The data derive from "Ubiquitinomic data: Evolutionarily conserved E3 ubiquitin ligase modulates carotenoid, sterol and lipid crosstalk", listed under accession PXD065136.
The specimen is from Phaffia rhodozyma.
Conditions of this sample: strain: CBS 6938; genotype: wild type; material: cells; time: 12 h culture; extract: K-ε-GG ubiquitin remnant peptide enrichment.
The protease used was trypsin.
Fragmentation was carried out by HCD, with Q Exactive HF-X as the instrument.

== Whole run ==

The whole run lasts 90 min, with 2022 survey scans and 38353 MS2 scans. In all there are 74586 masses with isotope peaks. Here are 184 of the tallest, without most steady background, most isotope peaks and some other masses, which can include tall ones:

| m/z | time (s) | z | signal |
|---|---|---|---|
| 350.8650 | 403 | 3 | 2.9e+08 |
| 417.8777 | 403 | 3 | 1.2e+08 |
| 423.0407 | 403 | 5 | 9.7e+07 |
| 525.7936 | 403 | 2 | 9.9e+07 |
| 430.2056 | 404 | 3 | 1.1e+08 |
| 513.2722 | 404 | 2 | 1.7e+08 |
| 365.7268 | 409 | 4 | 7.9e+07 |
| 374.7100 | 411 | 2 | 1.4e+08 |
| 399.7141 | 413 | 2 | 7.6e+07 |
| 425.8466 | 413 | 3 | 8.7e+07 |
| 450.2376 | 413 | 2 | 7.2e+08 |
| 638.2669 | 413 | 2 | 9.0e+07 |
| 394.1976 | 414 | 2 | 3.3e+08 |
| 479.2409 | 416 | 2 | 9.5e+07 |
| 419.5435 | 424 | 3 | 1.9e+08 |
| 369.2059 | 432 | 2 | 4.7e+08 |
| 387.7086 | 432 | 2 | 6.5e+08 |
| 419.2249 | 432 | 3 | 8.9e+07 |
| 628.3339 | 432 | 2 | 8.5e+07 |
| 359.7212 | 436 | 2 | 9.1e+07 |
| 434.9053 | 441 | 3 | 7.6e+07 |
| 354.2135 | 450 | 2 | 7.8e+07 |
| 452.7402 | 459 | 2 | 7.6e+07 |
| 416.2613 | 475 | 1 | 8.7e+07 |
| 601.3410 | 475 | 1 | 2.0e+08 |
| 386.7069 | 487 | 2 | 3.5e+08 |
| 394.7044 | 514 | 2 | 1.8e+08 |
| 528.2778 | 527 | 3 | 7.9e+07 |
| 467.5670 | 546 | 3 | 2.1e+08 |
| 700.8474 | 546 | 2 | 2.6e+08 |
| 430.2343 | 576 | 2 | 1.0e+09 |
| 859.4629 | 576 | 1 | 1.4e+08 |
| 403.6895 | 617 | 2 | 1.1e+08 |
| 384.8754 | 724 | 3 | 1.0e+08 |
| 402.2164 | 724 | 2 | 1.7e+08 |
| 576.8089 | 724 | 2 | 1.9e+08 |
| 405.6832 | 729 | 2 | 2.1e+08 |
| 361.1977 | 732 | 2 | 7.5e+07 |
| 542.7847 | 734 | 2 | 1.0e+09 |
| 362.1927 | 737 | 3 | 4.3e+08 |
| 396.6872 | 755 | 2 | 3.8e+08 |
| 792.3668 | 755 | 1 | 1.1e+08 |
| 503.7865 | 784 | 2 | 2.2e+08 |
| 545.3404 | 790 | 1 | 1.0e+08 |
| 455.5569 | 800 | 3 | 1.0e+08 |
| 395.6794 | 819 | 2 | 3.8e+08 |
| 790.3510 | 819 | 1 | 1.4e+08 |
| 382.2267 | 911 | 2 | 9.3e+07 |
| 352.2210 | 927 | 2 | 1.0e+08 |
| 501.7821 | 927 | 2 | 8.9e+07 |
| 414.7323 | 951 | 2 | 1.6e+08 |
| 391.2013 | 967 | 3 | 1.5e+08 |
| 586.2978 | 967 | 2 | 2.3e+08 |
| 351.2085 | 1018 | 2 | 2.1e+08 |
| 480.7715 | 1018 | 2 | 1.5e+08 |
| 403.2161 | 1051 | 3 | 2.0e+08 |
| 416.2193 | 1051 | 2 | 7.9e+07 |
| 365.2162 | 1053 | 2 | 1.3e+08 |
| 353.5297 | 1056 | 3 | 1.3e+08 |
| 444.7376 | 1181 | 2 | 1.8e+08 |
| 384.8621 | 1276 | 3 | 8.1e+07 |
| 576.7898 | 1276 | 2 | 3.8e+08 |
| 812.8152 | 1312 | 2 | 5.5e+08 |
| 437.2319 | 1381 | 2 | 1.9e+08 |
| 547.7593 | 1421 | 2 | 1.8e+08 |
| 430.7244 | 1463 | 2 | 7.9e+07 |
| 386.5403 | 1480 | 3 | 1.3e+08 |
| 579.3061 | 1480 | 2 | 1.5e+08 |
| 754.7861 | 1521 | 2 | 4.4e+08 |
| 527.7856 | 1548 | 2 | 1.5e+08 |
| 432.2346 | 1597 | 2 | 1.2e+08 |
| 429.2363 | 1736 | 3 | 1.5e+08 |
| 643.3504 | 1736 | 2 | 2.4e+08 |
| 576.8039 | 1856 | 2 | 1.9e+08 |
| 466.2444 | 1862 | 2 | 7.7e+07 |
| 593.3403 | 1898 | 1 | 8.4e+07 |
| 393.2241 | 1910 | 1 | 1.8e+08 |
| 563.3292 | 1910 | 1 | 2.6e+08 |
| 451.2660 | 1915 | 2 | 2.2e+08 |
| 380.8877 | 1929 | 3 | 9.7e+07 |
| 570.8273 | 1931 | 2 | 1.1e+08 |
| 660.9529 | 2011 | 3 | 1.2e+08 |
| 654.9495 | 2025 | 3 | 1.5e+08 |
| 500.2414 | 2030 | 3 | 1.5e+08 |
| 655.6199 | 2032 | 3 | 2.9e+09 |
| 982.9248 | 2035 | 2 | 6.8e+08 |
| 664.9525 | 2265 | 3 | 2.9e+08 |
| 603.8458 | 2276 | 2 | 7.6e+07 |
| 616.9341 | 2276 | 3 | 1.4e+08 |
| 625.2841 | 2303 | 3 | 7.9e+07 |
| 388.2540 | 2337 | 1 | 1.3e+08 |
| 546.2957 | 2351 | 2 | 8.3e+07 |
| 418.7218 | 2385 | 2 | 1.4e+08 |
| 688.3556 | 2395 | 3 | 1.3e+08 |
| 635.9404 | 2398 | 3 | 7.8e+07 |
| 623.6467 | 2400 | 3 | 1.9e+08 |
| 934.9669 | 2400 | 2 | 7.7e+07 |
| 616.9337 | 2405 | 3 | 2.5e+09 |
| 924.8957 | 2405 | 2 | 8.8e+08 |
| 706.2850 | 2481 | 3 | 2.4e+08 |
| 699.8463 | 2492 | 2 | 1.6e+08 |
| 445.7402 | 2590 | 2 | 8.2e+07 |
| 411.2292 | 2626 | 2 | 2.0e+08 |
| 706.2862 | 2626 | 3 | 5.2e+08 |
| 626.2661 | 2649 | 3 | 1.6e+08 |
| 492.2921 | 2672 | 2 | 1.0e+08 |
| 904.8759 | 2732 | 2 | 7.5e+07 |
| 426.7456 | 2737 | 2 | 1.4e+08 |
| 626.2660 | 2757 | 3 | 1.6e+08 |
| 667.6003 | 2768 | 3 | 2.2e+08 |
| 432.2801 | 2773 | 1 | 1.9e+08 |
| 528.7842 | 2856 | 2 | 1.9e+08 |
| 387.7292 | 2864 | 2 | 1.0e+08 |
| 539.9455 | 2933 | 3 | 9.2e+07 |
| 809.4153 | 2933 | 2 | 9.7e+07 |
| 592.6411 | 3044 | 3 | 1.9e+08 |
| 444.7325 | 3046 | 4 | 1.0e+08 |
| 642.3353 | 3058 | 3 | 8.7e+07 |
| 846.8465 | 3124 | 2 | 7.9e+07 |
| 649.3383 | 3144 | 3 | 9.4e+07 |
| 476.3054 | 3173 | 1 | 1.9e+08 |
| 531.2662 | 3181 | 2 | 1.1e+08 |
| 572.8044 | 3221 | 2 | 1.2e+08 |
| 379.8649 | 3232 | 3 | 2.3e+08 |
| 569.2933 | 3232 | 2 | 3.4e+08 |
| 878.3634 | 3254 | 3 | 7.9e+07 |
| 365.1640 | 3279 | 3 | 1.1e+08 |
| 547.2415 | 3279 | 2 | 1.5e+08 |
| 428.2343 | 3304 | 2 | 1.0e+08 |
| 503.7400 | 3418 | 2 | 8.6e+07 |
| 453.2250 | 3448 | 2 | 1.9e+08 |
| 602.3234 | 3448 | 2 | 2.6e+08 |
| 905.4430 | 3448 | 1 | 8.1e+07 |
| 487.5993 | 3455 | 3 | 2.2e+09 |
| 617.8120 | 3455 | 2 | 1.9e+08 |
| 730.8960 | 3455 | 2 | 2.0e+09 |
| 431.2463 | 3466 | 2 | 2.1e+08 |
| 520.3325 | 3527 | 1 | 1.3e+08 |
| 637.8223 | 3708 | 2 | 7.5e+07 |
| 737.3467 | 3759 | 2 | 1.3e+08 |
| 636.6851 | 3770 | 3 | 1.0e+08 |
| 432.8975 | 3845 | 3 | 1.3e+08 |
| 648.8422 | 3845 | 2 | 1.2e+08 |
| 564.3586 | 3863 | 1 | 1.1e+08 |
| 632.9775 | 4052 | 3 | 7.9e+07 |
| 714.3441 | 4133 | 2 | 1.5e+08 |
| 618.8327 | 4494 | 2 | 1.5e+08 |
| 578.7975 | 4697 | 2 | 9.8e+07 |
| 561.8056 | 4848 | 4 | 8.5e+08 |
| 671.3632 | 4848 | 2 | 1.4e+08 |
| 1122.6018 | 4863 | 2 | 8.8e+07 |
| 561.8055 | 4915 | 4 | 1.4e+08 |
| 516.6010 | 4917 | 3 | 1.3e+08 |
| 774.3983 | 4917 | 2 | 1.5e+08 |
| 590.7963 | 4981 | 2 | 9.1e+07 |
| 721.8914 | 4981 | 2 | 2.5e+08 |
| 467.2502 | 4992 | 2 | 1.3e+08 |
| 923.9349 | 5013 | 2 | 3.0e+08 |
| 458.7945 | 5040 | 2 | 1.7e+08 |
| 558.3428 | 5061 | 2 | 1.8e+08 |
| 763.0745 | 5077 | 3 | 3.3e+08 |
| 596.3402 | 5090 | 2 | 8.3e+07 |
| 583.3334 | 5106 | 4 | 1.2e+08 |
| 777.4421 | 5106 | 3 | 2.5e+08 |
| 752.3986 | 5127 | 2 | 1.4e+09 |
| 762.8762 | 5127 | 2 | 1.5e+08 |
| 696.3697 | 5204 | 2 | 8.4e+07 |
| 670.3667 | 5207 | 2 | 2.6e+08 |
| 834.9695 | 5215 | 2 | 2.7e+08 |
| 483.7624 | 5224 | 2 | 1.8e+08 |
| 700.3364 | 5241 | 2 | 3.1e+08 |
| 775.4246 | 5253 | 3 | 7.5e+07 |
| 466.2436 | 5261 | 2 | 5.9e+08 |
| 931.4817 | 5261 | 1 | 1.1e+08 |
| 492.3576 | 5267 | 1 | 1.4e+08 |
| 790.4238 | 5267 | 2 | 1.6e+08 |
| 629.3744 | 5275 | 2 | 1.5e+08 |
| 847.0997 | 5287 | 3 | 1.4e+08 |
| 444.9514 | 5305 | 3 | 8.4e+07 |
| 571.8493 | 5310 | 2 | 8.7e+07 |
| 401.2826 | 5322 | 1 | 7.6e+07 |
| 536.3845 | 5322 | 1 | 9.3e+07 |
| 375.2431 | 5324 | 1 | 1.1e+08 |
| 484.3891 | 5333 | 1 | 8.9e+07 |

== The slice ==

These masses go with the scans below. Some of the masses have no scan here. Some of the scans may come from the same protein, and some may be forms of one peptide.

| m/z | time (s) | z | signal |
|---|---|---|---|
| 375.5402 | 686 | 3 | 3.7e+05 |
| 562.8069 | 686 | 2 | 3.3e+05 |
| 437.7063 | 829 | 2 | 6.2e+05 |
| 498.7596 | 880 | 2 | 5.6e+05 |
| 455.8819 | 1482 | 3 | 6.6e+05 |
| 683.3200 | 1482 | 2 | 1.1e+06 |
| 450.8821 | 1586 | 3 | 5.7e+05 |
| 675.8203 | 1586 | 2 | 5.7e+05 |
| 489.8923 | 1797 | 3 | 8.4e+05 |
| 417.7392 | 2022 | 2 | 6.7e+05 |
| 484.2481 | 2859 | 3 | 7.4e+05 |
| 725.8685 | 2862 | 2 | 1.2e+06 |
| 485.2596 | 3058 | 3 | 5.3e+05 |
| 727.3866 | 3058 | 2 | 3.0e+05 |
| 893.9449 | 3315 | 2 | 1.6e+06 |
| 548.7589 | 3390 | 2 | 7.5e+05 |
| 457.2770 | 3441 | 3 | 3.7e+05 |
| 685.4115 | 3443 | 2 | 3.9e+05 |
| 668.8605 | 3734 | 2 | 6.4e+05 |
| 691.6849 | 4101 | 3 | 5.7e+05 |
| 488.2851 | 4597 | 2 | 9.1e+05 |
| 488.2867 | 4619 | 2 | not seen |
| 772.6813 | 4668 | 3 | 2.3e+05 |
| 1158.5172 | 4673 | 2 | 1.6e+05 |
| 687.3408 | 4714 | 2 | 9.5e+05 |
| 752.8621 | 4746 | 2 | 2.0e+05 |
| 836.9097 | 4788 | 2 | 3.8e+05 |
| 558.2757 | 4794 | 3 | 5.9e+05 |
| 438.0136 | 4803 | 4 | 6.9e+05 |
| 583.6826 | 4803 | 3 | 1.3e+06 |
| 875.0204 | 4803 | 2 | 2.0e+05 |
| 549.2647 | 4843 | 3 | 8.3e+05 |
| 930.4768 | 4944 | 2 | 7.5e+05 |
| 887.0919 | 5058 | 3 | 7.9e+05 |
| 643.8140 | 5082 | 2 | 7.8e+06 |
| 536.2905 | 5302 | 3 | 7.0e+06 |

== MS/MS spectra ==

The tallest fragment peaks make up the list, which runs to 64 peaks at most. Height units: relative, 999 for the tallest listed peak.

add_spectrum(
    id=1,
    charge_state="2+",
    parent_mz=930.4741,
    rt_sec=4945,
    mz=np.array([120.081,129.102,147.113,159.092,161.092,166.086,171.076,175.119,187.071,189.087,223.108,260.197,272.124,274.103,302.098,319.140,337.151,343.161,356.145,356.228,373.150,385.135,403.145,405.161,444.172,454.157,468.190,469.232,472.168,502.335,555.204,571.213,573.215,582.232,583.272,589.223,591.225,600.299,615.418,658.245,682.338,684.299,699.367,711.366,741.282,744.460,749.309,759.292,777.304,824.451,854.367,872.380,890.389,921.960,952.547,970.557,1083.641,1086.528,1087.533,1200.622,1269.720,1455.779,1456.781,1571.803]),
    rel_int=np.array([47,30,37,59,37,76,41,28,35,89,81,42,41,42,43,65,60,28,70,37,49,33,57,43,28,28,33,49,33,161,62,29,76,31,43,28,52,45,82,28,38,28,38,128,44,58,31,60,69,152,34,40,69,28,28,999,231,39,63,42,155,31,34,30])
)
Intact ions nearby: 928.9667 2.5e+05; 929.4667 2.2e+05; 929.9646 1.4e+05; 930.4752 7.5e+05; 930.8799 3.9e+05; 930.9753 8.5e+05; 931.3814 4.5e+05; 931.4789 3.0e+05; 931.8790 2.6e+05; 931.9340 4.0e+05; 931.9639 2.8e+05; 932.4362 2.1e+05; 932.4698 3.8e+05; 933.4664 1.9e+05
Call: TSTDGEWLPEEIK(gg)LK
Conf.: almost certain
Protein: Acyl-CoA N acyltransferase GNAT family (NAT10, A0A0F7SLD9, Phaffia rhodozyma)
Peak annotations: 129.102 y1-H2O | 147.113 y1 | 159.092 imm W | 161.092 a2 | 171.076 b2-H2O | 187.071 internal GE | 189.087 b2 | 260.197 y2 | 272.124 b3-H2O | 274.103 internal TDG | 302.098 internal DGE | 356.145 internal PEE | 356.228 internal IK(gg) | 373.150 internal GEW | 403.145 internal TDGE | 405.161 b4 | 444.172 b5-H2O | 469.232 internal LPEE | 502.335 y3 | 573.215 b6-H2O | 591.225 b6 | 615.418 y4 | 711.366 internal PEEIK(gg) | 744.460 y5 | 749.309 a7 | 759.292 b7-H2O | 777.304 b7 | 824.451 internal PEEIK(gg)L | 872.380 b8-H2O | 890.389 b8 | 921.960 prec-NH3++ | 952.547 y7-H2O | 970.557 y7 | 1083.641 y8 | 1269.720 y9 | 1455.779 y11 | 1456.781 y11 isotope

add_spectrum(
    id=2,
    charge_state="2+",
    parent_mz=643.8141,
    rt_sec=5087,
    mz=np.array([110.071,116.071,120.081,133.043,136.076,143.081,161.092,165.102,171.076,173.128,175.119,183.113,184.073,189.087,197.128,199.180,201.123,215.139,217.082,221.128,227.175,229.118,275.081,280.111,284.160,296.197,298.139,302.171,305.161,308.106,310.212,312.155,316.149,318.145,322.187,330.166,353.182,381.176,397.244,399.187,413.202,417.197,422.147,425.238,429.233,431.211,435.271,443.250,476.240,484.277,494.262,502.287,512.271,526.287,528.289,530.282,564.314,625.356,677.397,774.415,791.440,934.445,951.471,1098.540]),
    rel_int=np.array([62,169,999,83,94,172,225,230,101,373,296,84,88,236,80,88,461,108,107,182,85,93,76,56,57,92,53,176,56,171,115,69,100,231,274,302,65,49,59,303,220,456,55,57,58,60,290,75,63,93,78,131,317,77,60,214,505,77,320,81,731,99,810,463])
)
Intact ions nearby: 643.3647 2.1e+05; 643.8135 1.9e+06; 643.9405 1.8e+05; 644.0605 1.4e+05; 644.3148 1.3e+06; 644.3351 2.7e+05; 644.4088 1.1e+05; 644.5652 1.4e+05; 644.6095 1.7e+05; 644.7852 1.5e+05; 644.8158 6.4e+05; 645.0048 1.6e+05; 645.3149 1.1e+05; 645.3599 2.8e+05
Call: STFC(cam)NLEIFR
Conf.: almost certain
Protein: Eukaryotic translation initiation factor 3 subunit B (PRT1, A0A0F7SQ31, Phaffia rhodozyma)
Peak annotations: 120.081 imm F | 133.043 imm C(cam) | 161.092 a2 | 171.076 b2-H2O | 175.119 y1 | 189.087 b2 | 275.081 internal C(cam)N | 280.111 internal FC(cam)-CO | 305.161 y2-NH3 | 308.106 internal FC(cam) | 318.145 b3-H2O | 322.187 y2 | 422.147 internal FC(cam)N | 435.271 y3 | 476.240 y7++ | 564.314 y4 | 677.397 y5 | 774.415 y6-NH3 | 791.440 y6 | 934.445 y7-NH3 | 951.471 y7 | 1098.540 y8

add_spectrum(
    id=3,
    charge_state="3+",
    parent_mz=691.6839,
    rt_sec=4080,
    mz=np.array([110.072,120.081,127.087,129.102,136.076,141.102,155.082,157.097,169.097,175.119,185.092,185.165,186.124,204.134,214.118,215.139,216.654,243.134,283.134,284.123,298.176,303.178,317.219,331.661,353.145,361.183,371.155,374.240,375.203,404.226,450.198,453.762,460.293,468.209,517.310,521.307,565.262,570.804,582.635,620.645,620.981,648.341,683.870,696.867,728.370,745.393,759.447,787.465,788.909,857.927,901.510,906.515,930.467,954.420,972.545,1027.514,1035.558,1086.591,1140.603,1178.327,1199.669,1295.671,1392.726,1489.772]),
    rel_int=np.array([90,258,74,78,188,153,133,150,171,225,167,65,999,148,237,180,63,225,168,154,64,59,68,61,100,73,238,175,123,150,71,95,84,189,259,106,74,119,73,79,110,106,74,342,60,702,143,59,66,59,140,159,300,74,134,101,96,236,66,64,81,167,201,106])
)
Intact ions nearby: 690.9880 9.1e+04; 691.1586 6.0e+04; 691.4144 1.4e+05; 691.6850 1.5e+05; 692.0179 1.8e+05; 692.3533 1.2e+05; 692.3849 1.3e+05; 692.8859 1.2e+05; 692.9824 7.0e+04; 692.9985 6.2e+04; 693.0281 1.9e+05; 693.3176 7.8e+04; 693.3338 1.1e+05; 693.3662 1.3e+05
Call: NVPGESPPPYEFK(gg)ITQR
Conf.: almost certain
Protein: Acyl-CoA N acyltransferase GNAT family (NAT10, A0A0F7SLD9, Phaffia rhodozyma)
Peak annotations: 120.081 imm F | 127.087 internal PG-CO | 136.076 imm Y | 155.082 internal PG | 157.097 internal SP-CO | 175.119 y1 | 185.092 internal SP | 186.124 a2 | 214.118 b2 | 215.139 internal IT | 284.123 internal PGE | 303.178 y2 | 371.155 internal PGES | 404.226 y3 | 453.762 y6++ | 468.209 internal PGESP | 517.310 y4 | 565.262 internal PGESPP | 620.645 y15+++ | 620.981 y15+++ isotope | 648.341 y9++ | 696.867 y10++ | 745.393 y11++ | 759.447 y5 | 788.909 y12++ | 906.515 y6 | 930.467 y15++ | 1035.558 y7 | 1295.671 y9 | 1392.726 y10 | 1489.772 y11

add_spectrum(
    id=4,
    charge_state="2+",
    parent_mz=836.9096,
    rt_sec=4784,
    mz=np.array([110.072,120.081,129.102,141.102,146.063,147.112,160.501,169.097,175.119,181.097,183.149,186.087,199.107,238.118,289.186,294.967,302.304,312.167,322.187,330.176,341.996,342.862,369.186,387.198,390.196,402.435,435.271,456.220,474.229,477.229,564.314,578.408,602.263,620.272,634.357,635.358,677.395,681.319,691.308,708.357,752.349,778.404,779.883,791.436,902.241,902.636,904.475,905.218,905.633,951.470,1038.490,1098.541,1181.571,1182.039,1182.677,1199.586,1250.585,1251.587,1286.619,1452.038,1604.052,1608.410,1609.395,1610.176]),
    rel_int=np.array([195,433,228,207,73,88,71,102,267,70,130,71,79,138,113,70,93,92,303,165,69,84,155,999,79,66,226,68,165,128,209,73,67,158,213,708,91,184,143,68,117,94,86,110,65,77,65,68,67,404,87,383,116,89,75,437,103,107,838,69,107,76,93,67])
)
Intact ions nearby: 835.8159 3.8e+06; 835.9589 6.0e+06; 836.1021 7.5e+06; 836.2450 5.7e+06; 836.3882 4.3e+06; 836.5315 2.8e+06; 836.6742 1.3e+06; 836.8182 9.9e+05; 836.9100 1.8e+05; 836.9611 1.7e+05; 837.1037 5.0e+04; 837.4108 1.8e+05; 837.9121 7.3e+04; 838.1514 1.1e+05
Compared with scan 2, the neutral mass is about 386.19 Da heavier. The peaks in common include that scan's y1, y2, y3, y4, y5, y6, y7 and y8.
Call: SGK(gg)STFC(cam)NLEIFR
Conf.: almost certain
Protein: Eukaryotic translation initiation factor 3 subunit B (PRT1, A0A0F7SQ31, Phaffia rhodozyma)
Peak annotations: 120.081 imm F | 175.119 y1 | 312.167 internal K(gg)S-H2O | 322.187 y2 | 330.176 internal K(gg)S | 369.186 b3-H2O | 387.198 b3 | 435.271 y3 | 456.220 b4-H2O | 474.229 b4 | 564.314 y4 | 677.395 y5 | 791.436 y6 | 951.470 y7 | 1098.541 y8 | 1181.571 y9-H2O | 1199.586 y9 | 1286.619 y10

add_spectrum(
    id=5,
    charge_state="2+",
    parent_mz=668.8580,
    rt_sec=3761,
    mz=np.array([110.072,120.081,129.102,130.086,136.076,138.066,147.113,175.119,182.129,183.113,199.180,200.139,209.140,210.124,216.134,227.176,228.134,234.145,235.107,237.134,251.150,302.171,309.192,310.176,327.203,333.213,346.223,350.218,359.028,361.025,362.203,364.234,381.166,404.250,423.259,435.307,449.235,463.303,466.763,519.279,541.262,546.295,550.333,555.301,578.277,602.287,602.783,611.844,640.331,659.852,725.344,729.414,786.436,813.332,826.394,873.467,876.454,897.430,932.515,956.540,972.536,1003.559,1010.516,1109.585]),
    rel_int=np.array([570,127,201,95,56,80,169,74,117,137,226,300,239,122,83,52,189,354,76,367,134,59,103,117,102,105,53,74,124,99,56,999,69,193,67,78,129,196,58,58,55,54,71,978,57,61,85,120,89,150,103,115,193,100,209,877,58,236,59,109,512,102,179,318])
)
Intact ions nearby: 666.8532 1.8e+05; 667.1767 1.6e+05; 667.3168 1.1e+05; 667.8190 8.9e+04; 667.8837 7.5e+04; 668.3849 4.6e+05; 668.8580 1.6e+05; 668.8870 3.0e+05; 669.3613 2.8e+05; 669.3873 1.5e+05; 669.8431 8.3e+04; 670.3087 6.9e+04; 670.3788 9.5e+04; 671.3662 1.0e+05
Call: QVVLATFESSQK
Conf.: highly likely
Protein: Eukaryotic translation initiation factor 3 subunit B (PRT1, A0A0F7SQ31, Phaffia rhodozyma)
Peak annotations: 120.081 imm F | 129.102 y1-H2O | 130.086 y1-NH3 | 147.113 y1 | 200.139 a2 | 210.124 b2-H2O | 228.134 b2 | 309.192 b3-H2O | 310.176 b3-NH3 | 327.203 b3 | 362.203 y3 | 423.259 b4-NH3 | 449.235 y4 | 546.295 y10-H2O++ | 555.301 y10++ | 578.277 y5 | 659.852 prec-H2O++ | 725.344 y6 | 826.394 y7 | 897.430 y8 | 1010.516 y9 | 1109.585 y10
Apparently also in the isolation window: ILHVSGPLDAVSK, charge 2, m/z 668.39; its peaks: 227.176 b2 | 234.145 y2 | 333.213 y3 | 364.234 b3 | 404.250 y4 | 463.303 b4 | 519.279 y5 | 550.333 b5 | 729.414 y7 | 786.436 y8 | 873.467 y9 | 932.515 b9 | 972.536 y10 | 1003.559 b10

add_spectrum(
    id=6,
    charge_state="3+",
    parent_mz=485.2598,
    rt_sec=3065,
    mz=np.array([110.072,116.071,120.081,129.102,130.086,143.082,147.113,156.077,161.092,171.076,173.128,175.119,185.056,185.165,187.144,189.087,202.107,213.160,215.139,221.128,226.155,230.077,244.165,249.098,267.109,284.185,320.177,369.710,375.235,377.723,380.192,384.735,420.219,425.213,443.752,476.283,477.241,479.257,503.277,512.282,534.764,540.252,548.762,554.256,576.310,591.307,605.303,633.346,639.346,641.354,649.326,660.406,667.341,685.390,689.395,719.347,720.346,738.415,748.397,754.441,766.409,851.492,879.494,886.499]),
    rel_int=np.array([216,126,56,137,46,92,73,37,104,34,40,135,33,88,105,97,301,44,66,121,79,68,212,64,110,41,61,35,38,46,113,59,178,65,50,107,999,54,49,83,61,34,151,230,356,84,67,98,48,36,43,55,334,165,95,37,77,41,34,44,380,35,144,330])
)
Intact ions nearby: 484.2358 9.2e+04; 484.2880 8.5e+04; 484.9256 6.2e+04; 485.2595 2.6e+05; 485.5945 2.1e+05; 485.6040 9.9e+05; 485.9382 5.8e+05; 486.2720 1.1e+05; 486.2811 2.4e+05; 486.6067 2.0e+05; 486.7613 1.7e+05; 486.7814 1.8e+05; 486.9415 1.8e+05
Call: STLEHPEAITSIR
Conf.: almost certain
Protein: Angio-associated migratory cell protein (Contains WD40 repeats) (A0A0F7SRJ0, Phaffia rhodozyma)
Peak annotations: 110.072 imm H | 161.092 a2 | 171.076 b2-H2O | 175.119 y1 | 189.087 b2 | 375.235 y3 | 443.752 y8++ | 476.283 y4 | 479.257 prec-H2O+++ | 503.277 y9-H2O++ | 512.282 y9++ | 633.346 y11++ | 660.406 y6 | 886.499 y8
Apparently also in the isolation window: STVHEIVLVGGSTR, charge 3, m/z 485.60; its peaks: 420.219 y4 | 425.213 b4 | 477.241 y5 | 554.256 b5 | 576.310 y6 | 667.341 b6 | 689.395 y7 | 766.409 b7 | 879.494 b8

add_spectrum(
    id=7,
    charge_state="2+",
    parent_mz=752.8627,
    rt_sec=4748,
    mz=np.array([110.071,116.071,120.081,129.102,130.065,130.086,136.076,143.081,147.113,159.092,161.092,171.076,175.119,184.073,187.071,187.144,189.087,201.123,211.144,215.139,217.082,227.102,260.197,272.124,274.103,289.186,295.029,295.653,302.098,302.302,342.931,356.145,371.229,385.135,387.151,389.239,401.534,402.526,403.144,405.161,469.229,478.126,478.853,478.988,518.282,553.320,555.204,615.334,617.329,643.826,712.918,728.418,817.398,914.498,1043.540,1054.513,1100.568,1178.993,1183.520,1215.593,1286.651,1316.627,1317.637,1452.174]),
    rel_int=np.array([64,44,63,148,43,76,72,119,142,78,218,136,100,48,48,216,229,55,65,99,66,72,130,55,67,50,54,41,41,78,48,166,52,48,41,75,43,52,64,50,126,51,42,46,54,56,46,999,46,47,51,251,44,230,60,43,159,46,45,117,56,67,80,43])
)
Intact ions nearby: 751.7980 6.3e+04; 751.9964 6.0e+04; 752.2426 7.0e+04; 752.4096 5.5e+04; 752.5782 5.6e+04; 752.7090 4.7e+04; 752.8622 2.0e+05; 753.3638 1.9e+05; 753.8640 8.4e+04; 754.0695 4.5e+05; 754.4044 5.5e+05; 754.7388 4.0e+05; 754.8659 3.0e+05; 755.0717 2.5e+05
Against scan 1, the neutral mass is about 355.22 Da lighter. The peaks in common include scan 1's b2, b4, y1 and y2. Moved by the same mass: scan 1's y5 to 389.239 (y3 here), y7 to 615.334 (y5 here), y8 to 728.418 (y6 here), y9 to 914.498 (y7 here), y11 to 1100.568 (y9 here).
Call: TSTDGEWLPEEIK
Conf.: almost certain
Protein: Acyl-CoA N acyltransferase GNAT family (NAT10, A0A0F7SLD9, Phaffia rhodozyma)
Peak annotations: 129.102 y1-H2O | 130.086 y1-NH3 | 147.113 y1 | 159.092 imm W | 161.092 a2 | 171.076 b2-H2O | 187.071 internal GE | 189.087 b2 | 211.144 internal LP | 217.082 internal TD | 227.102 internal PE | 260.197 y2 | 272.124 b3-H2O | 274.103 internal TDG | 302.098 internal DGE | 356.145 internal PEE | 371.229 y3-H2O | 387.151 b4-H2O | 389.239 y3 | 403.144 internal TDGE | 405.161 b4 | 469.229 internal LPEE | 518.282 y4 | 615.334 y5 | 728.418 y6 | 914.498 y7 | 1043.540 y8 | 1100.568 y9 | 1215.593 y10 | 1316.627 y11 | 1317.637 y11 isotope

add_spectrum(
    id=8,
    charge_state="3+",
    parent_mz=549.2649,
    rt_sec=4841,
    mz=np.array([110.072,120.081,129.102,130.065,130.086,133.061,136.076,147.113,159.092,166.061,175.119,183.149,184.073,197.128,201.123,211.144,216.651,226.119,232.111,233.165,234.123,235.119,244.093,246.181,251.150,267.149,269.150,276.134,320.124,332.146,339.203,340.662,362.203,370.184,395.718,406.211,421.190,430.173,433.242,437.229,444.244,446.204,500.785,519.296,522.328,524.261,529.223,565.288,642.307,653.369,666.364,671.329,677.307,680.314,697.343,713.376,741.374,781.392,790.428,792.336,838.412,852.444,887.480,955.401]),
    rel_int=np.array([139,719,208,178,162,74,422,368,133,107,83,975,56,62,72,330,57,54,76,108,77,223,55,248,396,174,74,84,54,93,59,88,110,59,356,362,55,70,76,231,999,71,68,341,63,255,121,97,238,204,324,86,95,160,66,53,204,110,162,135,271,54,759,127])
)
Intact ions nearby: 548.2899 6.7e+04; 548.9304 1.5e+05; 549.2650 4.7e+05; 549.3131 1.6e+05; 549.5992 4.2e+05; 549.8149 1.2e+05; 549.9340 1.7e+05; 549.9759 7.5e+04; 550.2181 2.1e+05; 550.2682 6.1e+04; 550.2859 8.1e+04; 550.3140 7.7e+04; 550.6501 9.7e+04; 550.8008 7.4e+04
Call: LHWQDQGDFLC(cam)VK
Conf.: almost certain
Protein: Eukaryotic translation initiation factor 3 subunit B (PRT1, A0A0F7SQ31, Phaffia rhodozyma)
Peak annotations: 110.072 imm H | 120.081 imm F | 129.102 y1-H2O | 130.086 y1-NH3 | 147.113 y1 | 159.092 imm W | 246.181 y2 | 251.150 b2 | 320.124 internal GDF | 332.146 b5-NH3++ | 340.662 b5++ | 406.211 y3 | 421.190 internal FLC(cam) | 430.173 internal WQD | 437.229 b3 | 519.296 y4 | 565.288 b4 | 666.364 y5 | 680.314 b5 | 781.392 y6 | 838.412 y7

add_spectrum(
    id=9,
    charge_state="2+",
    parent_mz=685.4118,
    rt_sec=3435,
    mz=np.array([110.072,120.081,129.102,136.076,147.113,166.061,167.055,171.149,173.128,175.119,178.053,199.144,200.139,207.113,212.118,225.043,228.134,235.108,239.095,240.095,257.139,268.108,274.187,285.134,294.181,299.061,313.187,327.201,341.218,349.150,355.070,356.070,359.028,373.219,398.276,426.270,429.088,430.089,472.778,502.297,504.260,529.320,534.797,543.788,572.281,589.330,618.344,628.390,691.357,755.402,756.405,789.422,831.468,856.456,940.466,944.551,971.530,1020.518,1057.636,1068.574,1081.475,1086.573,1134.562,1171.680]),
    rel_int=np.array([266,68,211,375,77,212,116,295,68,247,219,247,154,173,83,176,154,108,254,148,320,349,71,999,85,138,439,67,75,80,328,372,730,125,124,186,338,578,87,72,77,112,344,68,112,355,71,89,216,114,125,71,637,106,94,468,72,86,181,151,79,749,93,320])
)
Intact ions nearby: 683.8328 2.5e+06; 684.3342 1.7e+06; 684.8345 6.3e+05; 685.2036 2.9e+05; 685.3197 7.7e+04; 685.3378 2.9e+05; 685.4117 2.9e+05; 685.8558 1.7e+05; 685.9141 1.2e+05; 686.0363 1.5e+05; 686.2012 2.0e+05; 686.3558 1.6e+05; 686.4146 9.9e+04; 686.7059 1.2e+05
Call: VVNLIK(gg)SEVVR
Conf.: almost certain
Protein: Angio-associated migratory cell protein (Contains WD40 repeats) (A0A0F7SRJ0, Phaffia rhodozyma)
Peak annotations: 171.149 a2 | 175.119 y1 | 199.144 b2 | 274.187 y2 | 313.187 b3 | 327.201 internal VNL | 341.218 internal NLI | 398.276 a4 | 426.270 b4 | 472.778 y7++ | 502.297 y4 | 529.320 y8++ | 589.330 y5 | 831.468 y6 | 944.551 y7 | 1057.636 y8 | 1171.680 y9

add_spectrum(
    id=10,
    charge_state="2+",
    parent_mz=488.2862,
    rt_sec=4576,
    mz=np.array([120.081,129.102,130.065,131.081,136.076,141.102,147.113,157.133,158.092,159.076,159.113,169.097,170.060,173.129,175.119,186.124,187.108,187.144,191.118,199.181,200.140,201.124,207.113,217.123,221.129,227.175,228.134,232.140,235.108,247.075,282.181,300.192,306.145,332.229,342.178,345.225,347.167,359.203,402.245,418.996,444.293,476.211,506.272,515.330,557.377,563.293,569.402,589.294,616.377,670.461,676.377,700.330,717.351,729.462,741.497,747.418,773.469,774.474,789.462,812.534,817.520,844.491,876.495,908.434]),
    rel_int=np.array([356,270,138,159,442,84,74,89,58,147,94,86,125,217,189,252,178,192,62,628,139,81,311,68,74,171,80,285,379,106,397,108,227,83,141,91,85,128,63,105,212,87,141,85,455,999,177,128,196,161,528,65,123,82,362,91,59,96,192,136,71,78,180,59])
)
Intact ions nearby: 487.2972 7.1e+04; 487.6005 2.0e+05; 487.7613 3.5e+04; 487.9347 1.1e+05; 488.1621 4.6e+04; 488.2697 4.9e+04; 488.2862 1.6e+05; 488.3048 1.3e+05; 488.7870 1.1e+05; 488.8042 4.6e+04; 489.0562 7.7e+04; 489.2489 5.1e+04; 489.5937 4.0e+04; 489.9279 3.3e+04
Call: VSLIGFPSR
Conf.: almost certain
Protein: Eukaryotic translation initiation factor 3 subunit B (PRT1, A0A0F7SQ31, Phaffia rhodozyma)
Peak annotations: 120.081 imm F | 158.092 y1-NH3 | 159.113 a2 | 169.097 b2-H2O | 175.119 y1 | 187.108 b2 | 282.181 b3-H2O | 300.192 b3 | 342.178 y3-NH3 | 359.203 y3 | 506.272 y4 | 563.293 y5 | 676.377 y6 | 789.462 y7 | 876.495 y8
Apparently also in the isolation window: YAAILVIGR, charge 2, m/z 488.30; its peaks: 232.140 y2 | 235.108 b2 | 306.145 b3 | 345.225 y3 | 444.293 y4 | 557.377 y5 | 670.461 y6 | 741.497 y7 | 812.534 y8

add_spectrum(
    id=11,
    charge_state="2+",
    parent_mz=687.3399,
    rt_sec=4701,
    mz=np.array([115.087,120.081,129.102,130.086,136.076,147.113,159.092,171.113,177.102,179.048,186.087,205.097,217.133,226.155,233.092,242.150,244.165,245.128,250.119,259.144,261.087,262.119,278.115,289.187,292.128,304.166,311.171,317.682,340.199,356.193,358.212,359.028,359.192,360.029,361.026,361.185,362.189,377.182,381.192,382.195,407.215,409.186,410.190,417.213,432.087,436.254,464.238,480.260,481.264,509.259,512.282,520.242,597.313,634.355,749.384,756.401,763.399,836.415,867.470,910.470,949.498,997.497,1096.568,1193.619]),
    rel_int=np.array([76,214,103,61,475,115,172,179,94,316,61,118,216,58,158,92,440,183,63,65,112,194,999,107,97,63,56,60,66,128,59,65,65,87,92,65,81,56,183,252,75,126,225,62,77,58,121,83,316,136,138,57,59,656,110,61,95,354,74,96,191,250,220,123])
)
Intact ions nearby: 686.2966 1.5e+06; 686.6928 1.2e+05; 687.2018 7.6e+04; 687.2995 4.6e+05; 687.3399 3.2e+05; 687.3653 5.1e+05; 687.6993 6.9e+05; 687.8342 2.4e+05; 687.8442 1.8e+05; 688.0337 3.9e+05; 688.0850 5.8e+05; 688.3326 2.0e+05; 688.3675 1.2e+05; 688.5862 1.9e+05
Call: YNVSFYQIDPK
Conf.: almost certain
Protein: Eukaryotic translation initiation factor 3 subunit B (PRT1, A0A0F7SQ31, Phaffia rhodozyma)
Peak annotations: 120.081 imm F | 129.102 y1-H2O | 130.086 y1-NH3 | 136.076 imm Y | 147.113 y1 | 226.155 y2-H2O | 244.165 y2 | 250.119 a2 | 261.087 b2-NH3 | 278.115 b2 | 359.192 y3 | 377.182 b3 | 520.242 internal YQID | 763.399 y6 | 910.470 y7 | 997.497 y8 | 1096.568 y9

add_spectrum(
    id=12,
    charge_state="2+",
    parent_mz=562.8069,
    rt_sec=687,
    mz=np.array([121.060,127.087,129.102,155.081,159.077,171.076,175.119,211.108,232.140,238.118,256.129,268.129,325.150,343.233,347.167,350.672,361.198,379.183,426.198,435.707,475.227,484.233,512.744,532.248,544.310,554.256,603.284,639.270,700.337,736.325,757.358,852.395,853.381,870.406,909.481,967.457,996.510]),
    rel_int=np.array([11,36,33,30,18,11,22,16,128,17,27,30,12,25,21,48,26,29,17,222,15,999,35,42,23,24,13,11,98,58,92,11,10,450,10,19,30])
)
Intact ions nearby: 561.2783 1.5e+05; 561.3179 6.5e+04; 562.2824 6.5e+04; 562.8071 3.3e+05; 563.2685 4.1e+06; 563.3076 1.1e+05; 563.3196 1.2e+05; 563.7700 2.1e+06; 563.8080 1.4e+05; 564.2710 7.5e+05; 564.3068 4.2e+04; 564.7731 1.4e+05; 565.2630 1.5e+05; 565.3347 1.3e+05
Call: KSLK(gg)EYSR
Conf.: highly likely
Protein: Eukaryotic translation initiation factor 3 subunit B (PRT1, A0A0F7SQ31, Phaffia rhodozyma)
Peak annotations: 175.119 y1 | 554.256 y4 | 909.481 y6 | 996.510 y7

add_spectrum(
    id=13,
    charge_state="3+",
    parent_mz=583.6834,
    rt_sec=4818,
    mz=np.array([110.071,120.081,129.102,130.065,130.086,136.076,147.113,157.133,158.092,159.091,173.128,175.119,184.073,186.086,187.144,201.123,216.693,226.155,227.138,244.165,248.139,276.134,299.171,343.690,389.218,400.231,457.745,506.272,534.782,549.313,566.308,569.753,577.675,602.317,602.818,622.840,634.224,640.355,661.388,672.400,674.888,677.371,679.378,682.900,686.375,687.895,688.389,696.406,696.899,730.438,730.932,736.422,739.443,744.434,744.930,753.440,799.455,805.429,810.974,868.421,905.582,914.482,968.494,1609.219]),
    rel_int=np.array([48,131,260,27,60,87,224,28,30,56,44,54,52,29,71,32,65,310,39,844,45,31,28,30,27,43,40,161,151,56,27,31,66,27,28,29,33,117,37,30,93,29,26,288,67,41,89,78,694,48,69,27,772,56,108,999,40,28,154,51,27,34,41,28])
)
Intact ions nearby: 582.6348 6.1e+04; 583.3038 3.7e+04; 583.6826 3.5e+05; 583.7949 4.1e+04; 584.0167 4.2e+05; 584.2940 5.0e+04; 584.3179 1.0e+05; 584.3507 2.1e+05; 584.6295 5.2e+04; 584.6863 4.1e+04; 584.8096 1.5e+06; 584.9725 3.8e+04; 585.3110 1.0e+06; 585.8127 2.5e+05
Call: QFLWRPRPPTLLPK
Conf.: highly likely
Protein: Eukaryotic translation initiation factor 3 subunit B (PRT1, A0A0F7SQ31, Phaffia rhodozyma)
Peak annotations: 120.081 imm F | 129.102 y1-H2O | 130.086 y1-NH3 | 147.113 y1 | 159.091 imm W | 226.155 y2-H2O | 227.138 y2-NH3 | 244.165 y2 | 248.139 a2 | 276.134 b2 | 389.218 b3 | 549.313 internal PRPPT | 577.675 prec-H2O+++ | 640.355 b10++ | 672.400 y11-NH3++ | 687.895 b11-H2O++ | 688.389 b11-NH3++ | 696.899 b11++ | 744.434 b12-H2O++ | 744.930 b12-NH3++ | 753.440 b12++

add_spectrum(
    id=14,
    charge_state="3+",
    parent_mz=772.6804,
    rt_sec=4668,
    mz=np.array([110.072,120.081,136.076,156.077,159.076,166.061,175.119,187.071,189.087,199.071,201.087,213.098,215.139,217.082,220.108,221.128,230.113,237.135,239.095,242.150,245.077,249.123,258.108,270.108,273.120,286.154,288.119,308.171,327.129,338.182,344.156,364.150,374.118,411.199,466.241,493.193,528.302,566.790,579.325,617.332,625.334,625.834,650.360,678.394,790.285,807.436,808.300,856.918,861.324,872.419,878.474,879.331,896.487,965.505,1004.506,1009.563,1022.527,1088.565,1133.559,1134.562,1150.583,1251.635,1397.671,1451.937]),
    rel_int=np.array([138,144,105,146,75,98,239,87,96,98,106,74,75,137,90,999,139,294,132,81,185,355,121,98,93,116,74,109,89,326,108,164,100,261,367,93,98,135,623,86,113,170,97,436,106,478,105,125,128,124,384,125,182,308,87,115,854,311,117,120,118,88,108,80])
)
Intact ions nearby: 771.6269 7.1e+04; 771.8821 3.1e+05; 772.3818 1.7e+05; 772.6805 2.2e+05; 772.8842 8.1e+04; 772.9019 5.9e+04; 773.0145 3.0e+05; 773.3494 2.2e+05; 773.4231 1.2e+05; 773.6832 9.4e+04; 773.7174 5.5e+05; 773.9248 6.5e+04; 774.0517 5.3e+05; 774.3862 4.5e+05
Call: TFDEEDAAADTQGSAEVLQYR
Conf.: almost certain
Protein: Eukaryotic translation initiation factor 3 subunit B (PRT1, A0A0F7SQ31, Phaffia rhodozyma)
Peak annotations: 120.081 imm F | 136.076 imm Y | 159.076 internal SA | 175.119 y1 | 187.071 internal DA | 189.087 internal DT-CO | 199.071 internal DT-H2O | 201.087 internal AE | 217.082 internal DT | 221.128 a2 | 230.113 internal TQ | 242.150 internal LQ | 245.077 internal DE | 249.123 b2 | 258.108 internal DAA | 270.108 internal ADT-H2O | 273.120 internal QGS | 288.119 internal ADT | 338.182 y2 | 344.156 internal QGSA | 364.150 b3 | 374.118 internal DEE | 466.241 y3 | 493.193 b4 | 566.790 y10-H2O++ | 579.325 y4 | 678.394 y5 | 790.285 b7-H2O | 807.436 y6 | 808.300 b7 | 861.324 b8-H2O | 878.474 y7 | 879.331 b8 | 965.505 y8 | 1022.527 y9 | 1133.559 y10-NH3 | 1134.562 y10-NH3 isotope | 1150.583 y10 | 1251.635 y11

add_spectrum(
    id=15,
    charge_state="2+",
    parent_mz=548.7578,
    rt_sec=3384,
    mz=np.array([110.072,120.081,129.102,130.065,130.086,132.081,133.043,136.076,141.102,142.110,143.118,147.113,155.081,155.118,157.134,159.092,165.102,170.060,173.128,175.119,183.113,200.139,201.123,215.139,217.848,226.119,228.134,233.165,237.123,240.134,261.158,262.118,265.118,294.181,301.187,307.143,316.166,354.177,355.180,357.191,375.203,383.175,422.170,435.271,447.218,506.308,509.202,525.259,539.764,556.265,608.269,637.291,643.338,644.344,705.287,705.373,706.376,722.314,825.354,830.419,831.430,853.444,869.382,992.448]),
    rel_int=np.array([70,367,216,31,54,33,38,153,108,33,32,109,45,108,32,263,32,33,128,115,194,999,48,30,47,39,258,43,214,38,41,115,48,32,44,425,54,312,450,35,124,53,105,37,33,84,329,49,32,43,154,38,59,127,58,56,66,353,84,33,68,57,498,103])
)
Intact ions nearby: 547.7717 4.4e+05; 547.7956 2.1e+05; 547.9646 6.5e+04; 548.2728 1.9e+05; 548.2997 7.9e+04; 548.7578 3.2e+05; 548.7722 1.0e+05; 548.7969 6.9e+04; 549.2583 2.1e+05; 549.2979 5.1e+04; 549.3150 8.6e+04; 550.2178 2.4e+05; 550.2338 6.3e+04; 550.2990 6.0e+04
Call: NLFNVSDC(cam)K
Conf.: almost certain
Protein: Eukaryotic translation initiation factor 3 subunit B (PRT1, A0A0F7SQ31, Phaffia rhodozyma)
Peak annotations: 120.081 imm F | 129.102 y1-H2O | 130.086 y1-NH3 | 133.043 imm C(cam) | 147.113 y1 | 200.139 a2 | 228.134 b2 | 233.165 internal LF-CO | 261.158 internal LF | 262.118 internal FN | 307.143 y2 | 357.191 b3-H2O | 375.203 b3 | 422.170 y3 | 509.202 y4 | 608.269 y5 | 705.287 y6-NH3 | 722.314 y6 | 869.382 y7

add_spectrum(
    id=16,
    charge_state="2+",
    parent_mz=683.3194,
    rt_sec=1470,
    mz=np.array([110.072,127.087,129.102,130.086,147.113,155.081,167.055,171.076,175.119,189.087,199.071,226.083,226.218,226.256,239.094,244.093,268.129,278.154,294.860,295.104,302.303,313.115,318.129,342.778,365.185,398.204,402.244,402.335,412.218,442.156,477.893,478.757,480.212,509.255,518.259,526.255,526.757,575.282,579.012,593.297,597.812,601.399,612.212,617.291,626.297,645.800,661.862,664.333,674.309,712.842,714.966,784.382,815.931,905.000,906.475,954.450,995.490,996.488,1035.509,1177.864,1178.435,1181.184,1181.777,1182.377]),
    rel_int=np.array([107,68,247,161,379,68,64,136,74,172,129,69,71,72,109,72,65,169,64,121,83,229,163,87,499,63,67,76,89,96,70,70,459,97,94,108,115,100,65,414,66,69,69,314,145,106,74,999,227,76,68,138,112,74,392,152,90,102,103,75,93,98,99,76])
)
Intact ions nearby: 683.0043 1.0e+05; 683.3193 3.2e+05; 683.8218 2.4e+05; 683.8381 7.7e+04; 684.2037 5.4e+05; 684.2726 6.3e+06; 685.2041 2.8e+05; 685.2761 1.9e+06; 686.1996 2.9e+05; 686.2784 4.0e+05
Call: ESNEK(gg)ALDSMK
Conf.: almost certain
Protein: Acyl-CoA N acyltransferase GNAT family (NAT10, A0A0F7SLD9, Phaffia rhodozyma)
Peak annotations: 129.102 y1-H2O | 130.086 y1-NH3 | 147.113 y1 | 189.087 a2 | 199.071 b2-H2O | 226.083 internal NE-H2O | 244.093 internal NE | 278.154 y2 | 313.115 b3-H2O | 365.185 y3 | 442.156 b4-H2O | 480.212 y4 | 509.255 y8-H2O++ | 518.259 y8++ | 575.282 y9++ | 593.297 y5 | 664.333 y6 | 674.309 prec-H2O++ | 906.475 y7 | 1035.509 y8

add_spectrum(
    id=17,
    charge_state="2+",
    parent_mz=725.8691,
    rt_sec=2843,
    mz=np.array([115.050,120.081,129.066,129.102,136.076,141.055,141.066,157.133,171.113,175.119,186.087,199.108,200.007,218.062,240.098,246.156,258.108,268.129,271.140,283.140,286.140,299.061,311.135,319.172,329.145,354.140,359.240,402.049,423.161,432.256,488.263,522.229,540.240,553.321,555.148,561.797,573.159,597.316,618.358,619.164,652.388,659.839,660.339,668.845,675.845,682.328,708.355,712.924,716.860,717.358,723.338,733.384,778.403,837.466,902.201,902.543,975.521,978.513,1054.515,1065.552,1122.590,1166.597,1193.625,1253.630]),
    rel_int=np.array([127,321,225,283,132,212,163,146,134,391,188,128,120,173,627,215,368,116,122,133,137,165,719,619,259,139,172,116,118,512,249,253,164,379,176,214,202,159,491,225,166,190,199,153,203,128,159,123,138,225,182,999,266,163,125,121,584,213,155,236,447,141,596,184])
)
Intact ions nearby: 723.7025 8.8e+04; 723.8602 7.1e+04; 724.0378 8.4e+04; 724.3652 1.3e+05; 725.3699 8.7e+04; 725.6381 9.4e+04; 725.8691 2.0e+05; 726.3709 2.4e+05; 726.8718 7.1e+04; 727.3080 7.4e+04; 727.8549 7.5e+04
Call: EQAFK(gg)DSVLGSR
Conf.: almost certain
Protein: Acyl-CoA N acyltransferase GNAT family (NAT10, A0A0F7SLD9, Phaffia rhodozyma)
Peak annotations: 120.081 imm F | 171.113 internal LG | 175.119 y1 | 240.098 b2-H2O | 258.108 b2 | 311.135 b3-H2O | 319.172 y3 | 329.145 b3 | 432.256 y4 | 488.263 y8++ | 561.797 y9++ | 597.316 y10++ | 618.358 y6 | 716.860 prec-H2O++ | 717.358 prec-NH3++ | 733.384 y7 | 975.521 y8 | 1122.590 y9 | 1193.625 y10
Apparently also in the isolation window: TPSTSSLSAVTGTSR, charge 2, m/z 726.37; its peaks: 199.108 b2 | 286.140 b3 | 778.403 y8 | 1065.552 y11 | 1166.597 y12 | 1253.630 y13

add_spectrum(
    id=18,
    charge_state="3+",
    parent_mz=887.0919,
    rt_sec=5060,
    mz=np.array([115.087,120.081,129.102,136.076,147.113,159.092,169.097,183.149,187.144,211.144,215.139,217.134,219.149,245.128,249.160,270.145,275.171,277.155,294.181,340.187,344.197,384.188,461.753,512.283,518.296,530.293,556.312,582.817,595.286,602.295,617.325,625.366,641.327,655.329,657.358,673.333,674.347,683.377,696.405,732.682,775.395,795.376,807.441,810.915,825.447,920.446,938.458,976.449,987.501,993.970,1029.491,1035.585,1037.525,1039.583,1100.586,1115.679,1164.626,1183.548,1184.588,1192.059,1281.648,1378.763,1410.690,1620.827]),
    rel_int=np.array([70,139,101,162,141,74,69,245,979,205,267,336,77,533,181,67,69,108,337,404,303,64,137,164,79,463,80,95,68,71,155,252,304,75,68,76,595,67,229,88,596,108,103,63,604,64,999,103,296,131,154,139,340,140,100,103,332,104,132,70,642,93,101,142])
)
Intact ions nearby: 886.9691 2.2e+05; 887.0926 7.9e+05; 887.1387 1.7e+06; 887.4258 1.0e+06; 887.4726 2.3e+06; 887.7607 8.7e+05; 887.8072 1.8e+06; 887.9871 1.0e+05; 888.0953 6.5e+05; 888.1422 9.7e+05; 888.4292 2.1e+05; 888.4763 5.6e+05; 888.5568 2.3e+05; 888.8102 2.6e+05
Call: YLTSHATSWRPGTDSGYAIWDFK
Conf.: highly likely
Protein: Eukaryotic translation initiation factor 3 subunit B (PRT1, A0A0F7SQ31, Phaffia rhodozyma)
Peak annotations: 120.081 imm F | 129.102 y1-H2O | 136.076 imm Y | 147.113 y1 | 159.092 imm W | 249.160 a2 | 277.155 b2 | 294.181 y2 | 595.286 y4 | 602.295 b5 | 673.333 b6 | 976.449 b18++ | 993.970 y17++ | 1029.491 y18++ | 1183.548 b21++ | 1192.059 y21++

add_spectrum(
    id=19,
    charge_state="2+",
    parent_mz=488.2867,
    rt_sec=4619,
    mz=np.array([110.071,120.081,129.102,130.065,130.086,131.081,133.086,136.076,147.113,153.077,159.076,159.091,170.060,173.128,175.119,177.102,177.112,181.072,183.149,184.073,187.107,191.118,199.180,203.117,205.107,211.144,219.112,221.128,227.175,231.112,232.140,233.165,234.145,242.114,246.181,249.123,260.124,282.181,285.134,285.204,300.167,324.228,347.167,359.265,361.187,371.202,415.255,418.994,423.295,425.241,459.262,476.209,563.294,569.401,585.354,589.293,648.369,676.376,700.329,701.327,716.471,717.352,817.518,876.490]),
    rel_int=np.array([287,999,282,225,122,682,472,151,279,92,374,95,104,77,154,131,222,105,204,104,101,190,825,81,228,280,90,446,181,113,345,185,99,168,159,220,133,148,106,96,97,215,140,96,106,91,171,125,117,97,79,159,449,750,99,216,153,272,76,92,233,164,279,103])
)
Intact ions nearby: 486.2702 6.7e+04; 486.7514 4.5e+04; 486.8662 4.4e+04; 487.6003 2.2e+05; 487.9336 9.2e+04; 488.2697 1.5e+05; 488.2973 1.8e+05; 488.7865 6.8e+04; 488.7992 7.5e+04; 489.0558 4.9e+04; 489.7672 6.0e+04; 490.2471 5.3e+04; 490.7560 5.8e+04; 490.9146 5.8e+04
The same precursor as scan 10. Shared peaks include scan 10's b2, y1, y5, y6 and y8.
Call: VSLIGFPSR
Conf.: almost certain
Protein: Eukaryotic translation initiation factor 3 subunit B (PRT1, A0A0F7SQ31, Phaffia rhodozyma)
Peak annotations: 120.081 imm F | 175.119 y1 | 187.107 b2 | 282.181 b3-H2O | 563.294 y5 | 676.376 y6 | 876.490 y8

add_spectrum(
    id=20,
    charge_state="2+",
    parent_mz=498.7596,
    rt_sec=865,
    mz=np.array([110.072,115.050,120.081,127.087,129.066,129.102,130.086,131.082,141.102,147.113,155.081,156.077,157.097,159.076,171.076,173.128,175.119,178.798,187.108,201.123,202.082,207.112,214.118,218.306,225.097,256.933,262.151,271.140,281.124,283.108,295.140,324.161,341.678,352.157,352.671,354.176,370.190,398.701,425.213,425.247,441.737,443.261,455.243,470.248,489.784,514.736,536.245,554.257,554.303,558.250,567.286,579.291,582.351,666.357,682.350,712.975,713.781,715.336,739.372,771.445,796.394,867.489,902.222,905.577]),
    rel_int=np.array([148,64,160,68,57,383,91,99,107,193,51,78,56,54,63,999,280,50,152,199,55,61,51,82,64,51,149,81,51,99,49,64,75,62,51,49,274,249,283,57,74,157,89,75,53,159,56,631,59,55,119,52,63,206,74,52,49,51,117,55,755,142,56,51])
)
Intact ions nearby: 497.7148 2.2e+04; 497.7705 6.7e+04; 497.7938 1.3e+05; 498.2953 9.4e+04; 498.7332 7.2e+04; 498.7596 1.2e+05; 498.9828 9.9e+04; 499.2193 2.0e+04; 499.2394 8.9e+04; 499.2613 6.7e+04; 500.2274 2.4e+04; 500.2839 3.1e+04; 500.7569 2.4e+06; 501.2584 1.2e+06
Call: SLK(gg)EYSR
Conf.: almost certain
Protein: Eukaryotic translation initiation factor 3 subunit B (PRT1, A0A0F7SQ31, Phaffia rhodozyma)
Peak annotations: 173.128 a2 | 175.119 y1 | 201.123 b2 | 262.151 y2 | 398.701 y5++ | 425.213 y3 | 425.247 b3-H2O | 443.261 b3 | 455.243 y6++ | 536.245 y4-H2O | 554.257 y4 | 796.394 y5

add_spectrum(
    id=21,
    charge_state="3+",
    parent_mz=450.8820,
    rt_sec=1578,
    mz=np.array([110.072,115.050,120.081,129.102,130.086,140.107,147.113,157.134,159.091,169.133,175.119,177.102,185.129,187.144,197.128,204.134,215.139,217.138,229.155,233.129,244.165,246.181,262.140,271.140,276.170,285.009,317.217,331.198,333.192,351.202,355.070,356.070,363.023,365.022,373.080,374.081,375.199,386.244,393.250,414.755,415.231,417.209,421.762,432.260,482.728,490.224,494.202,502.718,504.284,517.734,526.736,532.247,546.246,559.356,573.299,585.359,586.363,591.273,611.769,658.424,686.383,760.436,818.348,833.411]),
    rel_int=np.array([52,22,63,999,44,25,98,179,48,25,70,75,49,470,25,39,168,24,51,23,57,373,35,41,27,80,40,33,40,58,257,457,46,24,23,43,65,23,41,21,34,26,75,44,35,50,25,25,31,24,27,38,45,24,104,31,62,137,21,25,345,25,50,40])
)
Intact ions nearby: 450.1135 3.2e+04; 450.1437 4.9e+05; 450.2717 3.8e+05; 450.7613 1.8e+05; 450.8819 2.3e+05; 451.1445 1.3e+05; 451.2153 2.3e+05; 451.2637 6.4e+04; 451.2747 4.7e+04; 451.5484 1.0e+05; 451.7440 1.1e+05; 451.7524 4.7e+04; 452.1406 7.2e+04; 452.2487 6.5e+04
Call: ALDSMK(gg)TDAER
Conf.: highly likely
Protein: Acyl-CoA N acyltransferase GNAT family (NAT10, A0A0F7SLD9, Phaffia rhodozyma)
Peak annotations: 157.134 a2 | 175.119 y1 | 185.129 b2 | 375.199 y3 | 417.209 y6++ | 482.728 y7++ | 490.224 y4 | 517.734 y8-NH3++ | 591.273 y5 | 833.411 y6

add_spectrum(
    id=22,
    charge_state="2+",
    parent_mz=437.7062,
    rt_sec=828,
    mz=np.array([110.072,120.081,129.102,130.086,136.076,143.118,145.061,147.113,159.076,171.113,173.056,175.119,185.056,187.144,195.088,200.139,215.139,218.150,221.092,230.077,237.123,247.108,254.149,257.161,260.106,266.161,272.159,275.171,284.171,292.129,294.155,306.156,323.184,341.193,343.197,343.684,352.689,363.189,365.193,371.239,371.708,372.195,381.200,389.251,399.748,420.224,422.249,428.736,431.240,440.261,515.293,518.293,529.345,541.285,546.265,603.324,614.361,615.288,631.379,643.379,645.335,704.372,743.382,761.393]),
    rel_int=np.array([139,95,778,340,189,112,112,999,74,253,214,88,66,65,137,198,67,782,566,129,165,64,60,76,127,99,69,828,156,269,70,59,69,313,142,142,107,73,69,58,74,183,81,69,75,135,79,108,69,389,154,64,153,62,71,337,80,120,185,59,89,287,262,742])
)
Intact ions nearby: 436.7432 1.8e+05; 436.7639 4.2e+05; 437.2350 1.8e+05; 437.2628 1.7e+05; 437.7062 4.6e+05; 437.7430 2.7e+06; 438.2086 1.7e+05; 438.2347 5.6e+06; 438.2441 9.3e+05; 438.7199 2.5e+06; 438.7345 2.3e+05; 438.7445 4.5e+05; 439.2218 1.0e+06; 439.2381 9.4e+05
Call: DNVDHFK
Conf.: about even
Competing matches: DNVDFHK [less likely]
Two adjacent residues could be the other way round.
Protein: Eukaryotic translation initiation factor 3 subunit B (PRT1, A0A0F7SQ31, Phaffia rhodozyma), if the peptide is right
Peak annotations (top candidate): 110.072 imm H | 120.081 imm F | 129.102 y1-H2O | 130.086 y1-NH3 | 147.113 y1 | 230.077 b2 | 431.240 y3 | 546.265 y4 | 645.335 y5

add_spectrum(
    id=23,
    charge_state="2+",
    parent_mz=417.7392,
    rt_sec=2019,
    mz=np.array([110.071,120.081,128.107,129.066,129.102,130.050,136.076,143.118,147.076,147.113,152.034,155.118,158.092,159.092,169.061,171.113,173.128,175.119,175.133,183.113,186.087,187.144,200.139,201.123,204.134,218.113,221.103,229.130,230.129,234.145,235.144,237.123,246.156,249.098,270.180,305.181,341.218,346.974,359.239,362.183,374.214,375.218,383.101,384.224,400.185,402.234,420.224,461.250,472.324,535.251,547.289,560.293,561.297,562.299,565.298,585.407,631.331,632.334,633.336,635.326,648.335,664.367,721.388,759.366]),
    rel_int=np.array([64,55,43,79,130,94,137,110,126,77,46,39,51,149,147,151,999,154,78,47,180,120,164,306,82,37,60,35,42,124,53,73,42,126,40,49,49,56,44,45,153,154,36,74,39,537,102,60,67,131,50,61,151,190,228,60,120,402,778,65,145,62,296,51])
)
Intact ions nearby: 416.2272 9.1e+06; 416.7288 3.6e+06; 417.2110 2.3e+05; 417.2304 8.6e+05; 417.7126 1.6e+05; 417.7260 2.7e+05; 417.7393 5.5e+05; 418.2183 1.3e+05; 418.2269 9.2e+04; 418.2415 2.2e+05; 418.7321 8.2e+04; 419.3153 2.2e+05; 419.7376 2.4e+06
Call: LGVYPTGK
Conf.: almost certain
Protein: Eukaryotic translation initiation factor 3 subunit B (PRT1, A0A0F7SQ31, Phaffia rhodozyma)
Peak annotations: 129.102 y1-H2O | 136.076 imm Y | 143.118 a2 | 147.113 y1 | 171.113 b2 | 204.134 y2 | 270.180 b3 | 305.181 y3 | 384.224 y4-H2O | 402.234 y4 | 547.289 y5-H2O | 565.298 y5 | 664.367 y6 | 721.388 y7

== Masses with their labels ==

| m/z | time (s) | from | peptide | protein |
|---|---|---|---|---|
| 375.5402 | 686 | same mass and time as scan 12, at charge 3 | KSLK(gg)EYSR | PRT1 |
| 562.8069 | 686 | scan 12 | KSLK(gg)EYSR | PRT1 |
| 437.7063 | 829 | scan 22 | DNVDHFK (uncertain) | PRT1, if the peptide is right |
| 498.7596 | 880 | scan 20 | SLK(gg)EYSR | PRT1 |
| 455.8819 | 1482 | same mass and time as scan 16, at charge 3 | ESNEK(gg)ALDSMK | NAT10 |
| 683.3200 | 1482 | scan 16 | ESNEK(gg)ALDSMK | NAT10 |
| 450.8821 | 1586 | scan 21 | ALDSMK(gg)TDAER | NAT10 |
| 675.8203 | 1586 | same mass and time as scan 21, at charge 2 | ALDSMK(gg)TDAER | NAT10 |
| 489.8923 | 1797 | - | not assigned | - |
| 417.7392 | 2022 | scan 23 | LGVYPTGK | PRT1 |
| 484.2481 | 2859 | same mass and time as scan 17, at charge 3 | EQAFK(gg)DSVLGSR | NAT10 |
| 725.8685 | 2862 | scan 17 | EQAFK(gg)DSVLGSR | NAT10 |
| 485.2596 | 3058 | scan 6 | STLEHPEAITSIR | Angio-associated migratory cell protein (Contains WD40 repeats) (A0A0F7SRJ0) |
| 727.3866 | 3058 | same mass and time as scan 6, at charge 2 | STLEHPEAITSIR | Angio-associated migratory cell protein (Contains WD40 repeats) (A0A0F7SRJ0) |
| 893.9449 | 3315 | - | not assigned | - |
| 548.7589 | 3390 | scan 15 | NLFNVSDC(cam)K | PRT1 |
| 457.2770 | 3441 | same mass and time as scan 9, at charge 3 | VVNLIK(gg)SEVVR | Angio-associated migratory cell protein (Contains WD40 repeats) (A0A0F7SRJ0) |
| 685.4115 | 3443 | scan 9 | VVNLIK(gg)SEVVR | Angio-associated migratory cell protein (Contains WD40 repeats) (A0A0F7SRJ0) |
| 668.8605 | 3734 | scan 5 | QVVLATFESSQK | PRT1 |
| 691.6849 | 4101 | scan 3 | NVPGESPPPYEFK(gg)ITQR | NAT10 |
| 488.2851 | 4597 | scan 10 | VSLIGFPSR | PRT1 |
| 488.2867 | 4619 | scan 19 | VSLIGFPSR | PRT1 |
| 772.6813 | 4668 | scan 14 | TFDEEDAAADTQGSAEVLQYR | PRT1 |
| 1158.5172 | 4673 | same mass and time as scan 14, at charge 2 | TFDEEDAAADTQGSAEVLQYR | PRT1 |
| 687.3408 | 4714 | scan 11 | YNVSFYQIDPK | PRT1 |
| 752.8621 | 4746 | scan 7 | TSTDGEWLPEEIK | NAT10 |
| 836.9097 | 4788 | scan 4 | SGK(gg)STFC(cam)NLEIFR | PRT1 |
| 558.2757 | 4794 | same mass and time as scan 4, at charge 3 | SGK(gg)STFC(cam)NLEIFR | PRT1 |
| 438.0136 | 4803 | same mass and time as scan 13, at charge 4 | QFLWRPRPPTLLPK | PRT1 |
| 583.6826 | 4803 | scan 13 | QFLWRPRPPTLLPK | PRT1 |
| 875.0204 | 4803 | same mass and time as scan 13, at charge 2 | QFLWRPRPPTLLPK | PRT1 |
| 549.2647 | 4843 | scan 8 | LHWQDQGDFLC(cam)VK | PRT1 |
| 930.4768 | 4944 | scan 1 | TSTDGEWLPEEIK(gg)LK | NAT10 |
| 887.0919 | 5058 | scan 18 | YLTSHATSWRPGTDSGYAIWDFK | PRT1 |
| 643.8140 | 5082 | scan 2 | STFC(cam)NLEIFR | PRT1 |
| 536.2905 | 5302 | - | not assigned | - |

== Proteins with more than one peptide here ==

- Scans 1, 3, 7, 16, 17 and 21: 6 peptides of Acyl-CoA N acyltransferase GNAT family (NAT10, A0A0F7SLD9, Phaffia rhodozyma). These scans cover residues 36-47, 51-67 and 109-139 of its 251 residues.
- Scans 2, 4, 5, 8, 10, 11, 12, 13, 14, 15, 18, 19, 20 and 23: 13 peptides of Eukaryotic translation initiation factor 3 subunit B (PRT1, A0A0F7SQ31, Phaffia rhodozyma). These scans cover residues 389-397, 404-425, 432-444, 494-504, 530-541, 591-613, 627-640, 648-676 and 701-708 of its 739 residues. Scan 22 may belong here too.
- Scans 6 and 9: 2 peptides of Angio-associated migratory cell protein (Contains WD40 repeats) (A0A0F7SRJ0, Phaffia rhodozyma). These scans cover residues 314-324 and 370-382 of its 451 residues.